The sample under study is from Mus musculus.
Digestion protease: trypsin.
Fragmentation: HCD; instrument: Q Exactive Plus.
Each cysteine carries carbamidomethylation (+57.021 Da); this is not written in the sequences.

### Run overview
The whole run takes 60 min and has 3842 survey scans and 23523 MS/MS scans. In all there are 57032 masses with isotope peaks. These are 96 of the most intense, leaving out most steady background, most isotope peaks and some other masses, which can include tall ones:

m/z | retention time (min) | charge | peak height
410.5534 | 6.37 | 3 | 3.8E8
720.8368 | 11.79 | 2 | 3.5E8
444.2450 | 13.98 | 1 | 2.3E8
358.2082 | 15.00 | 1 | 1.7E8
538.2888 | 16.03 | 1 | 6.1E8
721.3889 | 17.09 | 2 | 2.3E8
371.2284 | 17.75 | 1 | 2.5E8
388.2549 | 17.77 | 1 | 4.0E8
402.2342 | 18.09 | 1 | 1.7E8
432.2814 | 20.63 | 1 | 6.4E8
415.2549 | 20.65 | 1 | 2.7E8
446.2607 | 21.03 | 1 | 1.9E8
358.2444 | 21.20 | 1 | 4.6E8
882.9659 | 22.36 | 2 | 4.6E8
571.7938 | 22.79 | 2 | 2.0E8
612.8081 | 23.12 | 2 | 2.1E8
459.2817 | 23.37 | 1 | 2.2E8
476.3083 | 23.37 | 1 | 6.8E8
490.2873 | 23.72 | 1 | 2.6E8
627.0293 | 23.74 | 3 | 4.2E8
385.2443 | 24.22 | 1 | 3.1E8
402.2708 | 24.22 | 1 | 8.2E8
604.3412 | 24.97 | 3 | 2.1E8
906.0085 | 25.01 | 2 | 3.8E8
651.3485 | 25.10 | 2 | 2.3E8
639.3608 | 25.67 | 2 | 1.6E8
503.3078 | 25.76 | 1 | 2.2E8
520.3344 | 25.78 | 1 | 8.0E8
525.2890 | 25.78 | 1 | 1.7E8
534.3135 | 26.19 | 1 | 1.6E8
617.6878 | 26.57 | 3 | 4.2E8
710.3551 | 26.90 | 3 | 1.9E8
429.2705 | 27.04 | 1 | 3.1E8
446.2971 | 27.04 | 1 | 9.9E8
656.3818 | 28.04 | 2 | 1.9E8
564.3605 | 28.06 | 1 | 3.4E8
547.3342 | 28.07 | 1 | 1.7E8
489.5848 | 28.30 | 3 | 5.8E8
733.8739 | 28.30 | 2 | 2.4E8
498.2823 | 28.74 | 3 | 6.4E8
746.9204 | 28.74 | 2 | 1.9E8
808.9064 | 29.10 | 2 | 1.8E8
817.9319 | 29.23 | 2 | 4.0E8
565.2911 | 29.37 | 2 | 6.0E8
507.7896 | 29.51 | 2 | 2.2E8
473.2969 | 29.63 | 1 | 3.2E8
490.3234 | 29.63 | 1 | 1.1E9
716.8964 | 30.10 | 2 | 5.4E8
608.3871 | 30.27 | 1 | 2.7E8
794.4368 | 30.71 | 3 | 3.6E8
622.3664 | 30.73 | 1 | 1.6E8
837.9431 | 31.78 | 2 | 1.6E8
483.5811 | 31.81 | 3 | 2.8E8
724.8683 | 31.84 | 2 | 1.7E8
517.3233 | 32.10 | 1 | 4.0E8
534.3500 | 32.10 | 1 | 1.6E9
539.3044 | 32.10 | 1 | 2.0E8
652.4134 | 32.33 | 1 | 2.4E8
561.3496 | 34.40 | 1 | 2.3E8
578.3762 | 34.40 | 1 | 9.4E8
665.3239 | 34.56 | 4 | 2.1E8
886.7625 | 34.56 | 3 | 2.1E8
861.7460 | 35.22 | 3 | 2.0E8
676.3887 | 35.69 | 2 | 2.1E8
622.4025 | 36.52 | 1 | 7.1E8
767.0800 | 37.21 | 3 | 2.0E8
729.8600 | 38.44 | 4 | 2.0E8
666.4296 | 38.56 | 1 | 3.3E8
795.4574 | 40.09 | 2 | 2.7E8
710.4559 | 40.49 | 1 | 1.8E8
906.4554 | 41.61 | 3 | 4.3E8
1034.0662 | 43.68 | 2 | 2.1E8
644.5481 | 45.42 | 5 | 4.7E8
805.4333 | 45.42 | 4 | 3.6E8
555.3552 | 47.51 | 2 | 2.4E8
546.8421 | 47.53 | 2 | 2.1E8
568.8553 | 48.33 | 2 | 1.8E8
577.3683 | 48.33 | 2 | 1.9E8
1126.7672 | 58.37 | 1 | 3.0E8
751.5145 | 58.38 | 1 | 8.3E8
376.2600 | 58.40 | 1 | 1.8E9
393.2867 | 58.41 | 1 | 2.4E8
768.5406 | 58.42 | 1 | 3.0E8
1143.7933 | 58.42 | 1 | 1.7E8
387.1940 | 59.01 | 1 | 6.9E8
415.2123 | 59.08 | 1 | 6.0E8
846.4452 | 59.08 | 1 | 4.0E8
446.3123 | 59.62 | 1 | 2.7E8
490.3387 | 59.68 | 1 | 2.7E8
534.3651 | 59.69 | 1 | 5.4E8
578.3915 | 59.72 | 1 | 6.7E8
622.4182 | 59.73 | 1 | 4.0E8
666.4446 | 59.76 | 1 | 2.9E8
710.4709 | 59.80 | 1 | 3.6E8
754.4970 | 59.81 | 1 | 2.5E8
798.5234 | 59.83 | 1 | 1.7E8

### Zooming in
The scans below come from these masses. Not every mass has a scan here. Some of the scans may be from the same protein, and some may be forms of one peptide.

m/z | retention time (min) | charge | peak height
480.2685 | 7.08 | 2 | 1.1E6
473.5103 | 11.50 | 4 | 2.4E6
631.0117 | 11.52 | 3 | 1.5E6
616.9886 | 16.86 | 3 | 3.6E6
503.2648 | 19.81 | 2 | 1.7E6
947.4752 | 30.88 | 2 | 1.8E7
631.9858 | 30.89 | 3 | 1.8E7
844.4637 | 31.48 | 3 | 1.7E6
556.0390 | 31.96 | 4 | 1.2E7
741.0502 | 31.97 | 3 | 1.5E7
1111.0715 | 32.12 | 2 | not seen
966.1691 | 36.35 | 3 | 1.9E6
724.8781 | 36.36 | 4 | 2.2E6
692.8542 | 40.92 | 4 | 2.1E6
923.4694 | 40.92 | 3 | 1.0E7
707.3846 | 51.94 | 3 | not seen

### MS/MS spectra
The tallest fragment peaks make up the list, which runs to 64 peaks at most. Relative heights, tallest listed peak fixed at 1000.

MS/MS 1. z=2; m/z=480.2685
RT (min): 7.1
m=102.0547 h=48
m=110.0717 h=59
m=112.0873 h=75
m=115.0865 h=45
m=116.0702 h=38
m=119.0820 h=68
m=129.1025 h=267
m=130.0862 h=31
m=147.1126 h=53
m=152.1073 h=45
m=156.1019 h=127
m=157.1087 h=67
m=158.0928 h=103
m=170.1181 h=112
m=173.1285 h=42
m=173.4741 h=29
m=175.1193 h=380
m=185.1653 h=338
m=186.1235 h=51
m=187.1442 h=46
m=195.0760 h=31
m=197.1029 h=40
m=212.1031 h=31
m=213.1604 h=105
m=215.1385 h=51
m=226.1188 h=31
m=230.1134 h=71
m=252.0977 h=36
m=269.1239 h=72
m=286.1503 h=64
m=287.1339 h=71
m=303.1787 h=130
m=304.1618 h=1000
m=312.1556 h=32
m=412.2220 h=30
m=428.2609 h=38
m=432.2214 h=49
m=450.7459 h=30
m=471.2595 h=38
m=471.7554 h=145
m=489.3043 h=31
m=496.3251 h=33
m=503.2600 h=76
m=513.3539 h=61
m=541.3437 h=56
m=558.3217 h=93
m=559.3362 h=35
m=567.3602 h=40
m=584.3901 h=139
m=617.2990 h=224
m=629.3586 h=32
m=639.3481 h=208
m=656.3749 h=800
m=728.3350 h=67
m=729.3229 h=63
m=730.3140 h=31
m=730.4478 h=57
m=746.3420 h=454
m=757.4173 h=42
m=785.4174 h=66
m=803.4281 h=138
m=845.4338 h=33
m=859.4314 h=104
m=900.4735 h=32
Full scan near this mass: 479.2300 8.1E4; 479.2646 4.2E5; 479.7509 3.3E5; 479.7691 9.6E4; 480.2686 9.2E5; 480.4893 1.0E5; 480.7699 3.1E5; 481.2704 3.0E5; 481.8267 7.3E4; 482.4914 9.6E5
Fragment assignments:
304.1618: y2
656.3749: b5
175.1193: y1
639.3481: b5-NH3
471.7554: p-NH3 2+
803.4281: y6
158.0928: y1-NH3
112.0873: immonium R-NH3
287.1339: y2-NH3
157.1087: y1-H2O
785.4174: b6
286.1503: y2-H2O
513.3539: a4
541.3437: b4
102.0547: immonium E
757.4173: a6
197.1029: b2-NH3
471.2595: p-H2O 2+
428.2609: b3
What it could be:
- RGK[+86.0368]LDER, probability 0.90

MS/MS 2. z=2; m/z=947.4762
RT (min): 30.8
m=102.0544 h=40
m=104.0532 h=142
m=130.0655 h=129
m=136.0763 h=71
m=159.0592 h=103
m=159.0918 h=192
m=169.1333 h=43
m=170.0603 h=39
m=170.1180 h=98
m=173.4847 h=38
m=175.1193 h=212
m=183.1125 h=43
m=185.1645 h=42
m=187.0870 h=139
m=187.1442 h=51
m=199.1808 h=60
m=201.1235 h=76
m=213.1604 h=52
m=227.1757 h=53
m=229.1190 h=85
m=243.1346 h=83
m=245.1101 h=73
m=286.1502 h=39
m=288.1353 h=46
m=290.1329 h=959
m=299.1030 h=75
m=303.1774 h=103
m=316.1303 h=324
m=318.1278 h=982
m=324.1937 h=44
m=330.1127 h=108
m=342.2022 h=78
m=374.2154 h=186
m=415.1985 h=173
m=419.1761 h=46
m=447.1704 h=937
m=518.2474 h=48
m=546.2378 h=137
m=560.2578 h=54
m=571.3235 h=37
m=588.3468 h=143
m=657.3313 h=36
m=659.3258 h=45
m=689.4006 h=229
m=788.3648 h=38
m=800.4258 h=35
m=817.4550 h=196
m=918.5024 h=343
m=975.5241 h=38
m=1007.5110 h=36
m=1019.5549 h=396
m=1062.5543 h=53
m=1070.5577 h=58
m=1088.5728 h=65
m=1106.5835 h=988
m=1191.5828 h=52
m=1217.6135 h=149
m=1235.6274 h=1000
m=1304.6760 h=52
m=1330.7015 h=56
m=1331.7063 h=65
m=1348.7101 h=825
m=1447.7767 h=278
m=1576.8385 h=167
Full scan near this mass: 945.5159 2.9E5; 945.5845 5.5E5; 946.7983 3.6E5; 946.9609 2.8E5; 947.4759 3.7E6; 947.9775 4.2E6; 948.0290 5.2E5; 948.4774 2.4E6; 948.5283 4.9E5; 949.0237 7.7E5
Fragment assignments:
1235.6274: y10
1106.5835: y9
318.1278: b2
290.1329: a2
447.1704: b3
1348.7101: y11
1019.5549: y8
918.5024: y7
316.1303: internal WE
1447.7767: y12
689.4006: y5
175.1193: y1
817.4550: y6
159.0918: immonium W
374.2154: y3
415.1985: internal WEV
1217.6135: y10-H2O
588.3468: y4
104.0532: immonium M
546.2378: b4
303.1774: y2
229.1190: internal EV
243.1346: internal LE
342.2022: internal EVL
201.1235: internal EV-CO
1331.7063: y11-H2O isotope
1088.5728: y9-H2O
1330.7015: y11-H2O
213.1604: internal VL
518.2474: a4
288.1353: internal WE-CO
419.1761: a3
659.3258: b5
324.1937: internal EVL-H2O
185.1645: internal VL-CO
102.0544: immonium E
286.1502: y2-NH3
788.3648: b6
571.3235: y4-NH3
800.4258: y6-NH3
What it could be:
- MWEVLESTTQTK[+86.0368]AQR, probability 0.90

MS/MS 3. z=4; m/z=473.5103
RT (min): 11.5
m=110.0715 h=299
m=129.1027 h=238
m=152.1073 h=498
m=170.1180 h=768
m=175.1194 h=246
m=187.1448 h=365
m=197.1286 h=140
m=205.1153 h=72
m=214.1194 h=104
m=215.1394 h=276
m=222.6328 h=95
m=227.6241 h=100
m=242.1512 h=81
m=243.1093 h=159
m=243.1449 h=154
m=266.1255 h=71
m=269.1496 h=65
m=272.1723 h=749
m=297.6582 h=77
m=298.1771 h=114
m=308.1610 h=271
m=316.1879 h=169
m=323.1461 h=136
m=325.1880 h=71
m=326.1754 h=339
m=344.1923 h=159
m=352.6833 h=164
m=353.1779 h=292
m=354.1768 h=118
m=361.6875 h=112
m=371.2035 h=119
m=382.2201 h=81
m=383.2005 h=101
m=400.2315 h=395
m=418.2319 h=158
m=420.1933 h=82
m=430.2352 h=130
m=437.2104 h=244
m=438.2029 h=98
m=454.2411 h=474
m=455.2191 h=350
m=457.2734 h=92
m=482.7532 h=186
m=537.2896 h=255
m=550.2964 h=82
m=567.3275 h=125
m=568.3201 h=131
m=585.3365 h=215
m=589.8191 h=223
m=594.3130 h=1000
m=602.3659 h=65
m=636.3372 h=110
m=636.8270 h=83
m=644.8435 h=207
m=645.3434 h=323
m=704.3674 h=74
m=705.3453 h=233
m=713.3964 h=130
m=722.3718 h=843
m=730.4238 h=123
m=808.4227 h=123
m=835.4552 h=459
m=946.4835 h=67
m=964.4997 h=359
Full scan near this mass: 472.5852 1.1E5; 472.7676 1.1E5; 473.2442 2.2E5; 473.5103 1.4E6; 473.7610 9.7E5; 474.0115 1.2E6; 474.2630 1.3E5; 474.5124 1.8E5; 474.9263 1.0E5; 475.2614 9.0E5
Fragment assignments:
594.3130: y5
722.3718: y6
272.1723: y2
454.2411: b4-H2O
835.4552: y7
400.2315: y3
187.1448: internal TL-CO
964.4997: y8
645.3434: y10-H2O 2+ isotope
110.0715: immonium H
353.1779: y6-NH3 2+
215.1394: internal TL
537.2896: y4
175.1194: y1
705.3453: y6-NH3
589.8191: y9 2+
585.3365: b5
644.8435: y10-H2O 2+
482.7532: y8 2+
243.1093: internal NQ
418.2319: y7 2+
243.1449: b2
197.1286: internal TL-H2O
323.1461: internal QGH
713.3964: b6
567.3275: b5-H2O
371.2035: b3
354.1768: b3-NH3
361.6875: y6 2+
383.2005: y3-NH3
227.6241: b4-H2O 2+
550.2964: y13 3+
242.1512: internal LQ
382.2201: y3-H2O
297.6582: y5 2+
266.1255: internal HQ
946.4835: y8-H2O
269.1496: y4 2+
What it could be:
- KNQTLQK[+86.0368]EIQGHQPR, probability 0.90

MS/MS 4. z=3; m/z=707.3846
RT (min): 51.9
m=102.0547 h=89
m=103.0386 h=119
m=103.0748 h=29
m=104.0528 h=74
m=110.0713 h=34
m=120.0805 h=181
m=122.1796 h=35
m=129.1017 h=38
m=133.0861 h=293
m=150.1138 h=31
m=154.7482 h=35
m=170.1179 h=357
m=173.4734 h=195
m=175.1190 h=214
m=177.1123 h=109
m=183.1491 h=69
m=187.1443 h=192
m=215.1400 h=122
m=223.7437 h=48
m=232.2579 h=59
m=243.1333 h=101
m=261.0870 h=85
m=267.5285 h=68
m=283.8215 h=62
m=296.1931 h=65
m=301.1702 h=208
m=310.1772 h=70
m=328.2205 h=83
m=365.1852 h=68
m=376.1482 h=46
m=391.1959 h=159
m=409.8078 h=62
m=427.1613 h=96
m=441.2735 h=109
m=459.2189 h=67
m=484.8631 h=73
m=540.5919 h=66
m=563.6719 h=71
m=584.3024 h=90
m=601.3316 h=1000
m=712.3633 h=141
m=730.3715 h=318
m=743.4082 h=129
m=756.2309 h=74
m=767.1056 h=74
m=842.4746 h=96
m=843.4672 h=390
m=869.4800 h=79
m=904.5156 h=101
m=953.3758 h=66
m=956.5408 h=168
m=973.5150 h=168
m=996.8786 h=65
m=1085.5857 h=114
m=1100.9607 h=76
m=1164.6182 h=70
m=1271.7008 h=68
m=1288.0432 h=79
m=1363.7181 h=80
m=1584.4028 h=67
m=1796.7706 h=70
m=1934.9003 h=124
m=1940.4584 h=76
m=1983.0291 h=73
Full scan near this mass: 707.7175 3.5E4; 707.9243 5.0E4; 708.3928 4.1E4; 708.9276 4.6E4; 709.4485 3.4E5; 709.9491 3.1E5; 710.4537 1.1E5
Fragment assignments:
601.3316: y5
843.4672: y7
730.3715: y6
175.1190: y1
301.1702: y5 2+
187.1443: a2
120.0805: immonium F
956.5408: y8
973.5150: b16 2+
391.1959: y3
712.3633: y6-H2O
215.1400: b2
1085.5857: y9
243.1333: internal EL
904.5156: b7
584.3024: y5-NH3
102.0547: immonium E
104.0528: immonium M
1164.6182: b9
296.1931: b3-H2O
What it could be:
- LTVQTK[+86.0368]FMELLEPLSER, probability 0.90

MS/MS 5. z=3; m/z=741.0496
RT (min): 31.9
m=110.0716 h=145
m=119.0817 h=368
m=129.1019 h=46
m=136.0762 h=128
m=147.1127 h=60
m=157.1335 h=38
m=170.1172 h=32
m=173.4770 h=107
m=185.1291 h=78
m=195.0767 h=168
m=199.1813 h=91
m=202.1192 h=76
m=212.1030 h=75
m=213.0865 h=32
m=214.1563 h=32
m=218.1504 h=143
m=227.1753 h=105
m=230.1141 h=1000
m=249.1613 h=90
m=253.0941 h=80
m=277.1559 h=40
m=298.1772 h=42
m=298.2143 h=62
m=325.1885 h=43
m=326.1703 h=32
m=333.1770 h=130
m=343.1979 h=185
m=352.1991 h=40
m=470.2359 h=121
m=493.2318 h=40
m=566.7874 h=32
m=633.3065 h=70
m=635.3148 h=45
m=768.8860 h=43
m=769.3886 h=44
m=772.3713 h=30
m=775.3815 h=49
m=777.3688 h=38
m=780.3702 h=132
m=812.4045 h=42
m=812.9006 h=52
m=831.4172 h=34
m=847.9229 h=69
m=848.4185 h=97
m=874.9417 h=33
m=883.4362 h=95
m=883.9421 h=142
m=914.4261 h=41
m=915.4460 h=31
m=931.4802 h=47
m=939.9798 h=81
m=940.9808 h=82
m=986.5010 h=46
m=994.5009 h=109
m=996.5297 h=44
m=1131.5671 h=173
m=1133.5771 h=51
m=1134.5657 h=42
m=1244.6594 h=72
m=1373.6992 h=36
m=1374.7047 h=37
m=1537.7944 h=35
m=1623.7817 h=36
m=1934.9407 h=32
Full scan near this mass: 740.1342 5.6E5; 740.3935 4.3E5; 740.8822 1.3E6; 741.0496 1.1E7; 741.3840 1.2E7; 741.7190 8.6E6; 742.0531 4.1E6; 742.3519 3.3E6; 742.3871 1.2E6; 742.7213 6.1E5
Fragment assignments:
230.1141: b2
343.1979: b3
1131.5671: y8
110.0716: immonium H
218.1504: y2
883.9421: y14 2+ isotope
780.3702: y6
333.1770: y3
136.0762: immonium Y
470.2359: y4
994.5009: y7
227.1753: internal IL
848.4185: y13 2+ isotope
883.4362: y14 2+
199.1813: internal IL-CO
939.9798: y15 2+
253.0941: internal HD
185.1291: internal LA
202.1192: a2
212.1030: b2-H2O
1244.6594: y9
633.3065: y5
847.9229: y13 2+
298.2143: internal ILA
147.1127: y1
812.9006: y12 2+ isotope
931.4802: y15-NH3 2+
129.1019: y1-H2O
769.3886: y11 2+ isotope
996.5297: y16 2+
768.8860: y11 2+
325.1885: b3-H2O
812.4045: y12 2+
352.1991: internal HK[+86.0368]
493.2318: internal SYEL
157.1335: internal LA-CO
1374.7047: y10 isotope
1373.6992: y10
1623.7817: y12
831.4172: b8-NH3
213.0865: b2-NH3
326.1703: b3-NH3
What it could be:
- TQILAASYELHK[+86.0368]FYHDAK, probability 0.90

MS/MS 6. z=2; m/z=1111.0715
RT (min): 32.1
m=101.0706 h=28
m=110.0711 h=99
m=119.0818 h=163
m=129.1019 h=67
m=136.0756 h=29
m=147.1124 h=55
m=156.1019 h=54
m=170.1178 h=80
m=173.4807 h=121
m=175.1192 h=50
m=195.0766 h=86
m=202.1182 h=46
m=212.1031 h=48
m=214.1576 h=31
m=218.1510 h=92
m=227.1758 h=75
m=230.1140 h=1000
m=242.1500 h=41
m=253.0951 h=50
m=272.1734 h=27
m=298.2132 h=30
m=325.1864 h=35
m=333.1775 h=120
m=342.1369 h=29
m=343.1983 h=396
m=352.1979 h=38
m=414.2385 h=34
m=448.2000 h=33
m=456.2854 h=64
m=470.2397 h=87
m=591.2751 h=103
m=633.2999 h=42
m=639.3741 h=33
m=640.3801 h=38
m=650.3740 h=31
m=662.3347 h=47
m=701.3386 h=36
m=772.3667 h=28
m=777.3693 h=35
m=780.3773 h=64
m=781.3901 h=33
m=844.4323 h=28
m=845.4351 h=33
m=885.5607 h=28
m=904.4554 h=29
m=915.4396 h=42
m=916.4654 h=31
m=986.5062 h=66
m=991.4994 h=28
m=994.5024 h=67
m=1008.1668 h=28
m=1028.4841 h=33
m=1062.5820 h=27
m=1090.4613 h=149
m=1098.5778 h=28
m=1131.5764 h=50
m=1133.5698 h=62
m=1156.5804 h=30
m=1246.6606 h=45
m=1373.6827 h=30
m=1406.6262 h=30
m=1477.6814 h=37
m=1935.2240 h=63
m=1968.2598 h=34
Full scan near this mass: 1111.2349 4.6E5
Same neutral mass as scan 5, in a different charge state and at about the same time. Shared peaks include that scan's y2, y3, y4, y5, y6, y7, y8 and y10.
Fragment assignments:
230.1140: b2
343.1983: b3
333.1775: y3
110.0711: immonium H
218.1510: y2
470.2397: y4
227.1758: internal IL
129.1019: y1-H2O
994.5024: y7
456.2854: b4
780.3773: y6
147.1124: y1
1131.5764: y8
253.0951: internal HD
212.1031: b2-H2O
662.3347: internal HK[+86.0368]FY
202.1182: a2
633.2999: y5
242.1500: internal QI
352.1979: internal HK[+86.0368]
325.1864: b3-H2O
448.2000: internal FYH
214.1576: internal QI-CO
298.2132: internal ILA
1373.6827: y10
136.0756: immonium Y
101.0706: immonium Q
What it could be:
- TQILAASYELHK[+86.0368]FYHDAK, probability 0.90

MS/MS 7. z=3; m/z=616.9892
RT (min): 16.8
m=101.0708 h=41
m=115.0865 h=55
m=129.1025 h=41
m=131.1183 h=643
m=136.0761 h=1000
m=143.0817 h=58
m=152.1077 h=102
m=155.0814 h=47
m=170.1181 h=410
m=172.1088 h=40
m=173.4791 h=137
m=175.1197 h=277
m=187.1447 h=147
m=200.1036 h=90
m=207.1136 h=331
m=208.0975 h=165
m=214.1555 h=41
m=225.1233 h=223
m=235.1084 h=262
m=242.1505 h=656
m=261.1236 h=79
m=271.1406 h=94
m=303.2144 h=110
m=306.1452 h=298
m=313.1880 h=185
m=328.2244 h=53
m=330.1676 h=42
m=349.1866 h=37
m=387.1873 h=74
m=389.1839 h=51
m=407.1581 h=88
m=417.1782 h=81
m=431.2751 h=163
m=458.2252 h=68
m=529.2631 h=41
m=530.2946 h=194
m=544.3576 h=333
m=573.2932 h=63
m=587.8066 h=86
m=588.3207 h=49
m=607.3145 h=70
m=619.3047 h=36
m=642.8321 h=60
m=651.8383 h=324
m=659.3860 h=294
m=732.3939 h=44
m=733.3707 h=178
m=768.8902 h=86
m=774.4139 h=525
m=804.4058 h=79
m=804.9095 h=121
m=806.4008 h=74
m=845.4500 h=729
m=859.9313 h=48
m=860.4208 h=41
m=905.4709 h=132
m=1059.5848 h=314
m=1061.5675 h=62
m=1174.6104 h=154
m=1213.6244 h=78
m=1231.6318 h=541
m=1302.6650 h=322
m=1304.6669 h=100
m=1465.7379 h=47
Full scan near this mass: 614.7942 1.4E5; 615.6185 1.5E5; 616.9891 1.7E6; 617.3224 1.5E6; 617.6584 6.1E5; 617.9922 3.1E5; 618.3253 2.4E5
Fragment assignments:
136.0761: immonium Y
845.4500: y7
242.1505: b2
1231.6318: y10
774.4139: y6
544.3576: y4
207.1136: internal AY-CO
651.8383: y11 2+
1302.6650: y11
1059.5848: y8
306.1452: internal AAY
659.3860: y5
175.1197: y1
235.1084: internal AY
225.1233: b2-NH3
530.2946: y8 2+
313.1880: b3
733.3707: y12 2+
431.2751: y3
1174.6104: y9
804.9095: y14 2+ isotope
303.2144: y2
271.1406: internal QAA
200.1036: internal QA
407.1581: internal YAGD
587.8066: y9 2+
768.8902: y13 2+
804.4058: y14 2+
1213.6244: y10-H2O
387.1873: internal GDK[+86.0368]
607.3145: y10-H2O 2+
458.2252: internal AGDK[+86.0368]
642.8321: y11-H2O 2+
143.0817: internal AA
115.0865: internal AA-CO
859.9313: y15-NH3 2+
1465.7379: y12
330.1676: internal DK[+86.0368]
214.1555: a2
101.0708: immonium Q
172.1088: internal QA-CO
What it could be:
- LQAAYAGDK[+86.0368]ADDIQKR, probability 0.90

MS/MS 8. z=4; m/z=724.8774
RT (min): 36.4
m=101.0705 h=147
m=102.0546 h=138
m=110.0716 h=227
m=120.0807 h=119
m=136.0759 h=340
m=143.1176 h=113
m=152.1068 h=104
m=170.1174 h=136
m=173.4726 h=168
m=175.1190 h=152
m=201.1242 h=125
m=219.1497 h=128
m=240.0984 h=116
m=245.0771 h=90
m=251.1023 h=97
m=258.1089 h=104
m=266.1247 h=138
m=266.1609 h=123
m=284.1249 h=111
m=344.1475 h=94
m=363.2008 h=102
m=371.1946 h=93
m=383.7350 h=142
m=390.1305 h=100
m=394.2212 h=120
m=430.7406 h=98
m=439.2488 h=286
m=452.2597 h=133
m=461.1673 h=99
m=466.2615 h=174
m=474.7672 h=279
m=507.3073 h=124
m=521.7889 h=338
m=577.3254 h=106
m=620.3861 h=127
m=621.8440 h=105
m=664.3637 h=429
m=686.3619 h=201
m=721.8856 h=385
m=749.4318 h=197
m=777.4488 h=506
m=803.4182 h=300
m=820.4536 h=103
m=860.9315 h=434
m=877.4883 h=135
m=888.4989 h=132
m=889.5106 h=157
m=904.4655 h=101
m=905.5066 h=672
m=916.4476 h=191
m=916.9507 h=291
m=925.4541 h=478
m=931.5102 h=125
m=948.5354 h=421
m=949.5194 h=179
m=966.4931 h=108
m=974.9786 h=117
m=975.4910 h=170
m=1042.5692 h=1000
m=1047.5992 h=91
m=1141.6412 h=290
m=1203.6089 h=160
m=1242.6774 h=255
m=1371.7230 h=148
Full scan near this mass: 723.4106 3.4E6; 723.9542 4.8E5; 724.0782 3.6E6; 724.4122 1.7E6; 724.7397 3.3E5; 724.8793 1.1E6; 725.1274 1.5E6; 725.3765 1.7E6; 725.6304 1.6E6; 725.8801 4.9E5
Fragment assignments:
1042.5692: y8
905.5066: y7
777.4488: y6
925.4541: y15 2+
860.9315: y14 2+
664.3637: y5
948.5354: b8
721.8856: y12 2+
136.0759: immonium Y
521.7889: y8 2+
803.4182: y13 2+
916.9507: y15-NH3 2+
1141.6412: y9
439.2488: b7 2+
474.7672: b8 2+
1242.6774: y10
110.0716: immonium H
686.3619: y11 2+
749.4318: b6
916.4476: y15-H2O 2+
466.2615: b8-NH3 2+
175.1190: y1
1371.7230: y11
101.0705: immonium Q
266.1247: internal HQ
102.0546: immonium E
877.4883: b7
620.3861: b5
201.1242: internal TV
931.5102: b8-NH3
507.3073: b4
266.1609: b2
394.2212: b3
974.9786: y16 2+
240.0984: internal EQ-H2O
577.3254: y4
621.8440: y10 2+
258.1089: internal EQ
363.2008: y3
430.7406: b7-NH3 2+
344.1475: internal VED
371.1946: internal LEQ
1047.5992: b9
245.0771: internal ED
What it could be:
- KHQILEQAVEDYAETVHQLSK[+86.0368]TSR, probability 0.90

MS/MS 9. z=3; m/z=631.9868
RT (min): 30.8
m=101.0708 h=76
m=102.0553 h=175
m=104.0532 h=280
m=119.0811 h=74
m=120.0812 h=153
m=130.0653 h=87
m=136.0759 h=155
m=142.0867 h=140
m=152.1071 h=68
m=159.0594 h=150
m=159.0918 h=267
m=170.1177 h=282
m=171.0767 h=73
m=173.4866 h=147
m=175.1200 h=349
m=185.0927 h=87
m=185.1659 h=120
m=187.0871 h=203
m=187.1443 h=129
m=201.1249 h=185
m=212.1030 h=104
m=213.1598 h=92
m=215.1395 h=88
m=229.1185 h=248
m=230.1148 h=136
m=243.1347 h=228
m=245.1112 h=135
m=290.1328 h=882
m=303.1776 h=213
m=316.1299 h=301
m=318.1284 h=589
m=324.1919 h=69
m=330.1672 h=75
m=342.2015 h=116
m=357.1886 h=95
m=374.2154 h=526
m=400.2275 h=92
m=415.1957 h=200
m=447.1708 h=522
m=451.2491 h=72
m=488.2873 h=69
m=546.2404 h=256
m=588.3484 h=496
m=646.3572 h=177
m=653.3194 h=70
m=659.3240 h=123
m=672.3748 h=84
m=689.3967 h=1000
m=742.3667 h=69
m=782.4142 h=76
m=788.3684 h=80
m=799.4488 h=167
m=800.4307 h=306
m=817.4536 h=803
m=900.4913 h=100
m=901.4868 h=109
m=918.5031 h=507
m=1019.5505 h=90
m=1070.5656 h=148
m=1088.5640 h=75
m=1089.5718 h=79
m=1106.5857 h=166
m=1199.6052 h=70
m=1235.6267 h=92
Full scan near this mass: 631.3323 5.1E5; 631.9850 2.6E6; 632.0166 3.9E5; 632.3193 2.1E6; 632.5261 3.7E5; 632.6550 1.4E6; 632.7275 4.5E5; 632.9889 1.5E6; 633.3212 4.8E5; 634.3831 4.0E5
The same neutral mass as scan 2, at another charge and at about the same time. Shared peaks include scan 2's y3, y4, y5, y6, y7, y8, y9 and y10.
Fragment assignments:
689.3967: y5
290.1328: a2
817.4536: y6
318.1284: b2
374.2154: y3
447.1708: b3
918.5031: y7
588.3484: y4
175.1200: y1
800.4307: y6-NH3
316.1299: internal WE
104.0532: immonium M
159.0918: immonium W
546.2404: b4
229.1185: internal EV
243.1347: internal LE
303.1776: y2
415.1957: internal WEV
201.1249: internal EV-CO
102.0553: immonium E
799.4488: y6-H2O
1106.5857: y9
230.1148: internal TQ
659.3240: b5
185.1659: internal VL-CO
342.2015: internal EVL
901.4868: y7-H2O isotope
212.1030: internal TQ-H2O
900.4913: y7-H2O
357.1886: y3-NH3
400.2275: y6-H2O 2+
213.1598: internal VL
1235.6267: y10
1019.5505: y8
215.1395: internal LE-CO
672.3748: y5-NH3
788.3684: b6
1089.5718: y9-H2O isotope
101.0708: immonium Q
330.1672: internal LES
1088.5640: y9-H2O
324.1919: internal EVL-H2O
What it could be:
- MWEVLESTTQTK[+86.0368]AQR, probability 0.90

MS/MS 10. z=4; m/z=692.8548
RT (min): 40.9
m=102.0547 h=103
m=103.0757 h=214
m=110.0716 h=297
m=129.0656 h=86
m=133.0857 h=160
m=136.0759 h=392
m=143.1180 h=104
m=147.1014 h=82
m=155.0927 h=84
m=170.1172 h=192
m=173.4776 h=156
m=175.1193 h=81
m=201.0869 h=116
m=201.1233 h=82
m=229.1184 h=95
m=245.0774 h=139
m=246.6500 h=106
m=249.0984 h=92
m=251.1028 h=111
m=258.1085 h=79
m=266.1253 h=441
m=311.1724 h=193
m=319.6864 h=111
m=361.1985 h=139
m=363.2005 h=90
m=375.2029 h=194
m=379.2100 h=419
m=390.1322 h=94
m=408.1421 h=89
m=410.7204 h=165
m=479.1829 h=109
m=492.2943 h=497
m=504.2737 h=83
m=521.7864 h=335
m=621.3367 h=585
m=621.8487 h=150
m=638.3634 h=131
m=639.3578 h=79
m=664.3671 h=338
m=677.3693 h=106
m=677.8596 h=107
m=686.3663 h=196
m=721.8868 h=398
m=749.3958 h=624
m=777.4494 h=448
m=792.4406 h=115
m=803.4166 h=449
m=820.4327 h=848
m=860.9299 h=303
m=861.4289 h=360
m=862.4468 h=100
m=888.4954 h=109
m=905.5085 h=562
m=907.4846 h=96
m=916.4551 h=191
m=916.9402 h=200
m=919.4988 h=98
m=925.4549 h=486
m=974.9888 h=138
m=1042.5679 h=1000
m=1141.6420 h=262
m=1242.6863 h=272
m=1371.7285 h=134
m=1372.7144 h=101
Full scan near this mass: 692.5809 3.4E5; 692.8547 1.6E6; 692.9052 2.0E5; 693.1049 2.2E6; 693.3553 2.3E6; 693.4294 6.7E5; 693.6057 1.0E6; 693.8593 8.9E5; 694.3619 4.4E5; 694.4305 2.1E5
Against scan 8, this peptide measures about 128.09 Da lighter. Recurring here: scan 8's y10 2+, y11, y11 2+, y12 2+, y13 2+, y14 2+, y15 2+ and y16 2+. Moved by the same mass: that scan's b3 to 266.1253 (b2 here), b4 to 379.2100 (b3 here), b5 to 492.2943 (b4 here), b6 to 621.3367 (b5 here), b7 to 749.3958 (b6 here).
Fragment assignments:
1042.5679: y8
820.4327: b7
749.3958: b6
621.3367: b5
905.5085: y7
492.2943: b4
925.4549: y15 2+
803.4166: y13 2+
777.4494: y6
266.1253: b2
379.2100: b3
721.8868: y12 2+
136.0759: immonium Y
861.4289: y14 2+ isotope
664.3671: y5
521.7864: y8 2+
860.9299: y14 2+
110.0716: immonium H
1242.6863: y10
1141.6420: y9
916.9402: y15-NH3 2+
686.3663: y11 2+
375.2029: b6 2+
311.1724: b5 2+
916.4551: y15-H2O 2+
410.7204: b7 2+
621.8487: y10 2+
245.0774: internal ED
361.1985: b3-H2O
974.9888: y16 2+
1371.7285: y11
201.0869: internal AE
792.4406: a7
677.8596: y11-NH3 2+
246.6500: b4 2+
102.0547: immonium E
919.4988: b8
229.1184: internal VE
390.1322: internal EDY-H2O
249.0984: b2-NH3
363.2005: y3
408.1421: internal EDY
201.1233: internal TV
175.1193: y1
258.1085: internal EQ
What it could be:
- HQILEQAVEDYAETVHQLSK[+86.0368]TSR, probability 0.85

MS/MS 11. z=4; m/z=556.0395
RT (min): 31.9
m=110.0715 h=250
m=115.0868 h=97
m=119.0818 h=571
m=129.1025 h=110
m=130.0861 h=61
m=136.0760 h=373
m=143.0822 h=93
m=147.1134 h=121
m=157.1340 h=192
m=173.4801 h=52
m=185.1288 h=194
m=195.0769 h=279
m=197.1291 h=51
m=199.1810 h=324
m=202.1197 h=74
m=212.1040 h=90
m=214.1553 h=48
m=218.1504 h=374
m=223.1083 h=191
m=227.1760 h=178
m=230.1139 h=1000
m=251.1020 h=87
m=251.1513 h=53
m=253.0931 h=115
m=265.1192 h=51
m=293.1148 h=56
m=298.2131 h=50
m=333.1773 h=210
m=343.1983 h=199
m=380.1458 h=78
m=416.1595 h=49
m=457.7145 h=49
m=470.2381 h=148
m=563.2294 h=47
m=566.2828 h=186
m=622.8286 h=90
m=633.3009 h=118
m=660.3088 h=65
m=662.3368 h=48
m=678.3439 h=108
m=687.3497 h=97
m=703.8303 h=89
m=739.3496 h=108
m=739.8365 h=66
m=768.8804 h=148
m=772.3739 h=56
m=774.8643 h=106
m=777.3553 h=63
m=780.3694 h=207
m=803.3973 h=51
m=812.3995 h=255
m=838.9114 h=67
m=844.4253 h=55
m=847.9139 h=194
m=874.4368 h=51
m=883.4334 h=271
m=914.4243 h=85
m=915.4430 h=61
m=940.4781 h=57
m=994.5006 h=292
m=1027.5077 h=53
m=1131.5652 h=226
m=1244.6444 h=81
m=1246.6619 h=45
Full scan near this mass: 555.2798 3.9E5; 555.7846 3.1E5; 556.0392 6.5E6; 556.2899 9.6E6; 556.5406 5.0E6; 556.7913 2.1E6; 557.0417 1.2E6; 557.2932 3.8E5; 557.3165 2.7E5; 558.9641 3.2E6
Same neutral mass as scan 6, at another charge and at about the same time. Recurring here: that scan's y1, y2, y3, y4, y5, y6, y7 and y8.
Fragment assignments:
230.1139: b2
218.1504: y2
136.0760: immonium Y
199.1810: internal IL-CO
994.5006: y7
883.4334: y14 2+
812.3995: y12 2+
110.0715: immonium H
1131.5652: y8
333.1773: y3
780.3694: y6
343.1983: b3
185.1288: internal LA
847.9139: y13 2+
157.1340: internal LA-CO
223.1083: internal SY-CO
566.2828: y8 2+
227.1760: internal IL
470.2381: y4
768.8804: y11 2+
147.1134: y1
633.3009: y5
253.0931: internal HD
129.1025: y1-H2O
678.3439: y10-H2O 2+
115.0868: internal AA-CO
687.3497: y10 2+
143.0822: internal AA
212.1040: b2-H2O
622.8286: y9 2+
251.1020: internal SY
1244.6444: y9
380.1458: internal SYE
202.1197: a2
838.9114: y13-H2O 2+
130.0861: y1-NH3
293.1148: internal YE
251.1513: internal LH
803.3973: y12-H2O 2+
265.1192: internal YE-CO
298.2131: internal ILA
416.1595: internal YHD
563.2294: internal FYHD
What it could be:
- TQILAASYELHK[+86.0368]FYHDAK, probability 0.90

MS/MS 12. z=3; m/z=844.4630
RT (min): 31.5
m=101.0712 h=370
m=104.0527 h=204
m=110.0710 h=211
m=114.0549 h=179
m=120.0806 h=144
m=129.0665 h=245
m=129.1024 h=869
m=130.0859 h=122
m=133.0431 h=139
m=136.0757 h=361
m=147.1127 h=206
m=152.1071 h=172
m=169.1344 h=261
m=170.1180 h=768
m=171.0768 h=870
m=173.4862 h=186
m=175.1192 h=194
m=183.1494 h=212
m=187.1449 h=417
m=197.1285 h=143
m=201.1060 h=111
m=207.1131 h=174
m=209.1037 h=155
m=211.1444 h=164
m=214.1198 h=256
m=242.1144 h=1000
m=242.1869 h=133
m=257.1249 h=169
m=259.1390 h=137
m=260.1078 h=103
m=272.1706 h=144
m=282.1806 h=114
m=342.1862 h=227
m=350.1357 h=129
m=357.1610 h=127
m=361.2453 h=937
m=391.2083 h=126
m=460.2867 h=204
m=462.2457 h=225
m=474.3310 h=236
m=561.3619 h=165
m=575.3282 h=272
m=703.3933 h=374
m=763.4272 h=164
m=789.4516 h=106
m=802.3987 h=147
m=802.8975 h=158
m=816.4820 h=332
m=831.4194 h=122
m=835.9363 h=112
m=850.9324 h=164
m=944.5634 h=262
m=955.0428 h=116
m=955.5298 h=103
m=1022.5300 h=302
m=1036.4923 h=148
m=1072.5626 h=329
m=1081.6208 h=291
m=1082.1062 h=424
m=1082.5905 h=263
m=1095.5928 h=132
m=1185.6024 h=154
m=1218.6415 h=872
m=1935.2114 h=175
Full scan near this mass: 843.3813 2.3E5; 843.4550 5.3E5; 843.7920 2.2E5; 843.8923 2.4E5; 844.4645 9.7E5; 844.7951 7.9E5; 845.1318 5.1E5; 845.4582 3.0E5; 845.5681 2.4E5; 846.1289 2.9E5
Fragment assignments:
361.2453: y2
129.1024: y1-H2O
101.0712: immonium Q
474.3310: y3
342.1862: b3
110.0710: immonium H
147.1127: y1
104.0527: immonium M
1095.5928: y19 2+
130.0859: y1-NH3
201.1060: a2
What it could be:
- MPLATSTDHGHNLQTVQLLIK[+86.0368]K, probability 0.25

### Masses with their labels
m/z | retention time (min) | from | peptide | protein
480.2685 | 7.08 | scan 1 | RGK[+86.0368]LDER | Sptbn1
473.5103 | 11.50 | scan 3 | KNQTLQK[+86.0368]EIQGHQPR | Sptbn1
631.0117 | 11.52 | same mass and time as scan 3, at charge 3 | KNQTLQK[+86.0368]EIQGHQPR | Sptbn1
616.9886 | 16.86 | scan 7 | LQAAYAGDK[+86.0368]ADDIQKR | Sptbn1
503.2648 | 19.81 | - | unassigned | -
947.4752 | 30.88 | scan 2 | MWEVLESTTQTK[+86.0368]AQR | Sptbn1
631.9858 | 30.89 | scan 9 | MWEVLESTTQTK[+86.0368]AQR | Sptbn1
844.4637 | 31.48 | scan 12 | MPLATSTDHGHNLQTVQLLIK[+86.0368]K (only a guess) | Sptbn1, if the peptide is right
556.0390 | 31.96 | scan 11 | TQILAASYELHK[+86.0368]FYHDAK | Sptbn1
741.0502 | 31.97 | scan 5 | TQILAASYELHK[+86.0368]FYHDAK | Sptbn1
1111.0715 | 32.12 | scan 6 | TQILAASYELHK[+86.0368]FYHDAK | Sptbn1
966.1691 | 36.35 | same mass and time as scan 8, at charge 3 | KHQILEQAVEDYAETVHQLSK[+86.0368]TSR | Sptbn1
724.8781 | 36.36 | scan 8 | KHQILEQAVEDYAETVHQLSK[+86.0368]TSR | Sptbn1
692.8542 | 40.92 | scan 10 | HQILEQAVEDYAETVHQLSK[+86.0368]TSR | Sptbn1
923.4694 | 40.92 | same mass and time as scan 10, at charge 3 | HQILEQAVEDYAETVHQLSK[+86.0368]TSR | Sptbn1
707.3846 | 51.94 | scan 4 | LTVQTK[+86.0368]FMELLEPLSER | Sptbn1

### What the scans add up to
- Scans 1, 2, 3, 4, 5, 6, 7, 8, 9, 10 and 11: 8 peptides of Spectrin beta chain, non-erythrocytic 1 (Sptbn1, Q62261). These scans cover residues 1361-1375, 1461-1477, 1526-1540, 1633-1656, 1691-1697, 1798-1815 and 1870-1885 of its 2363 residues. Scan 12 may belong here too.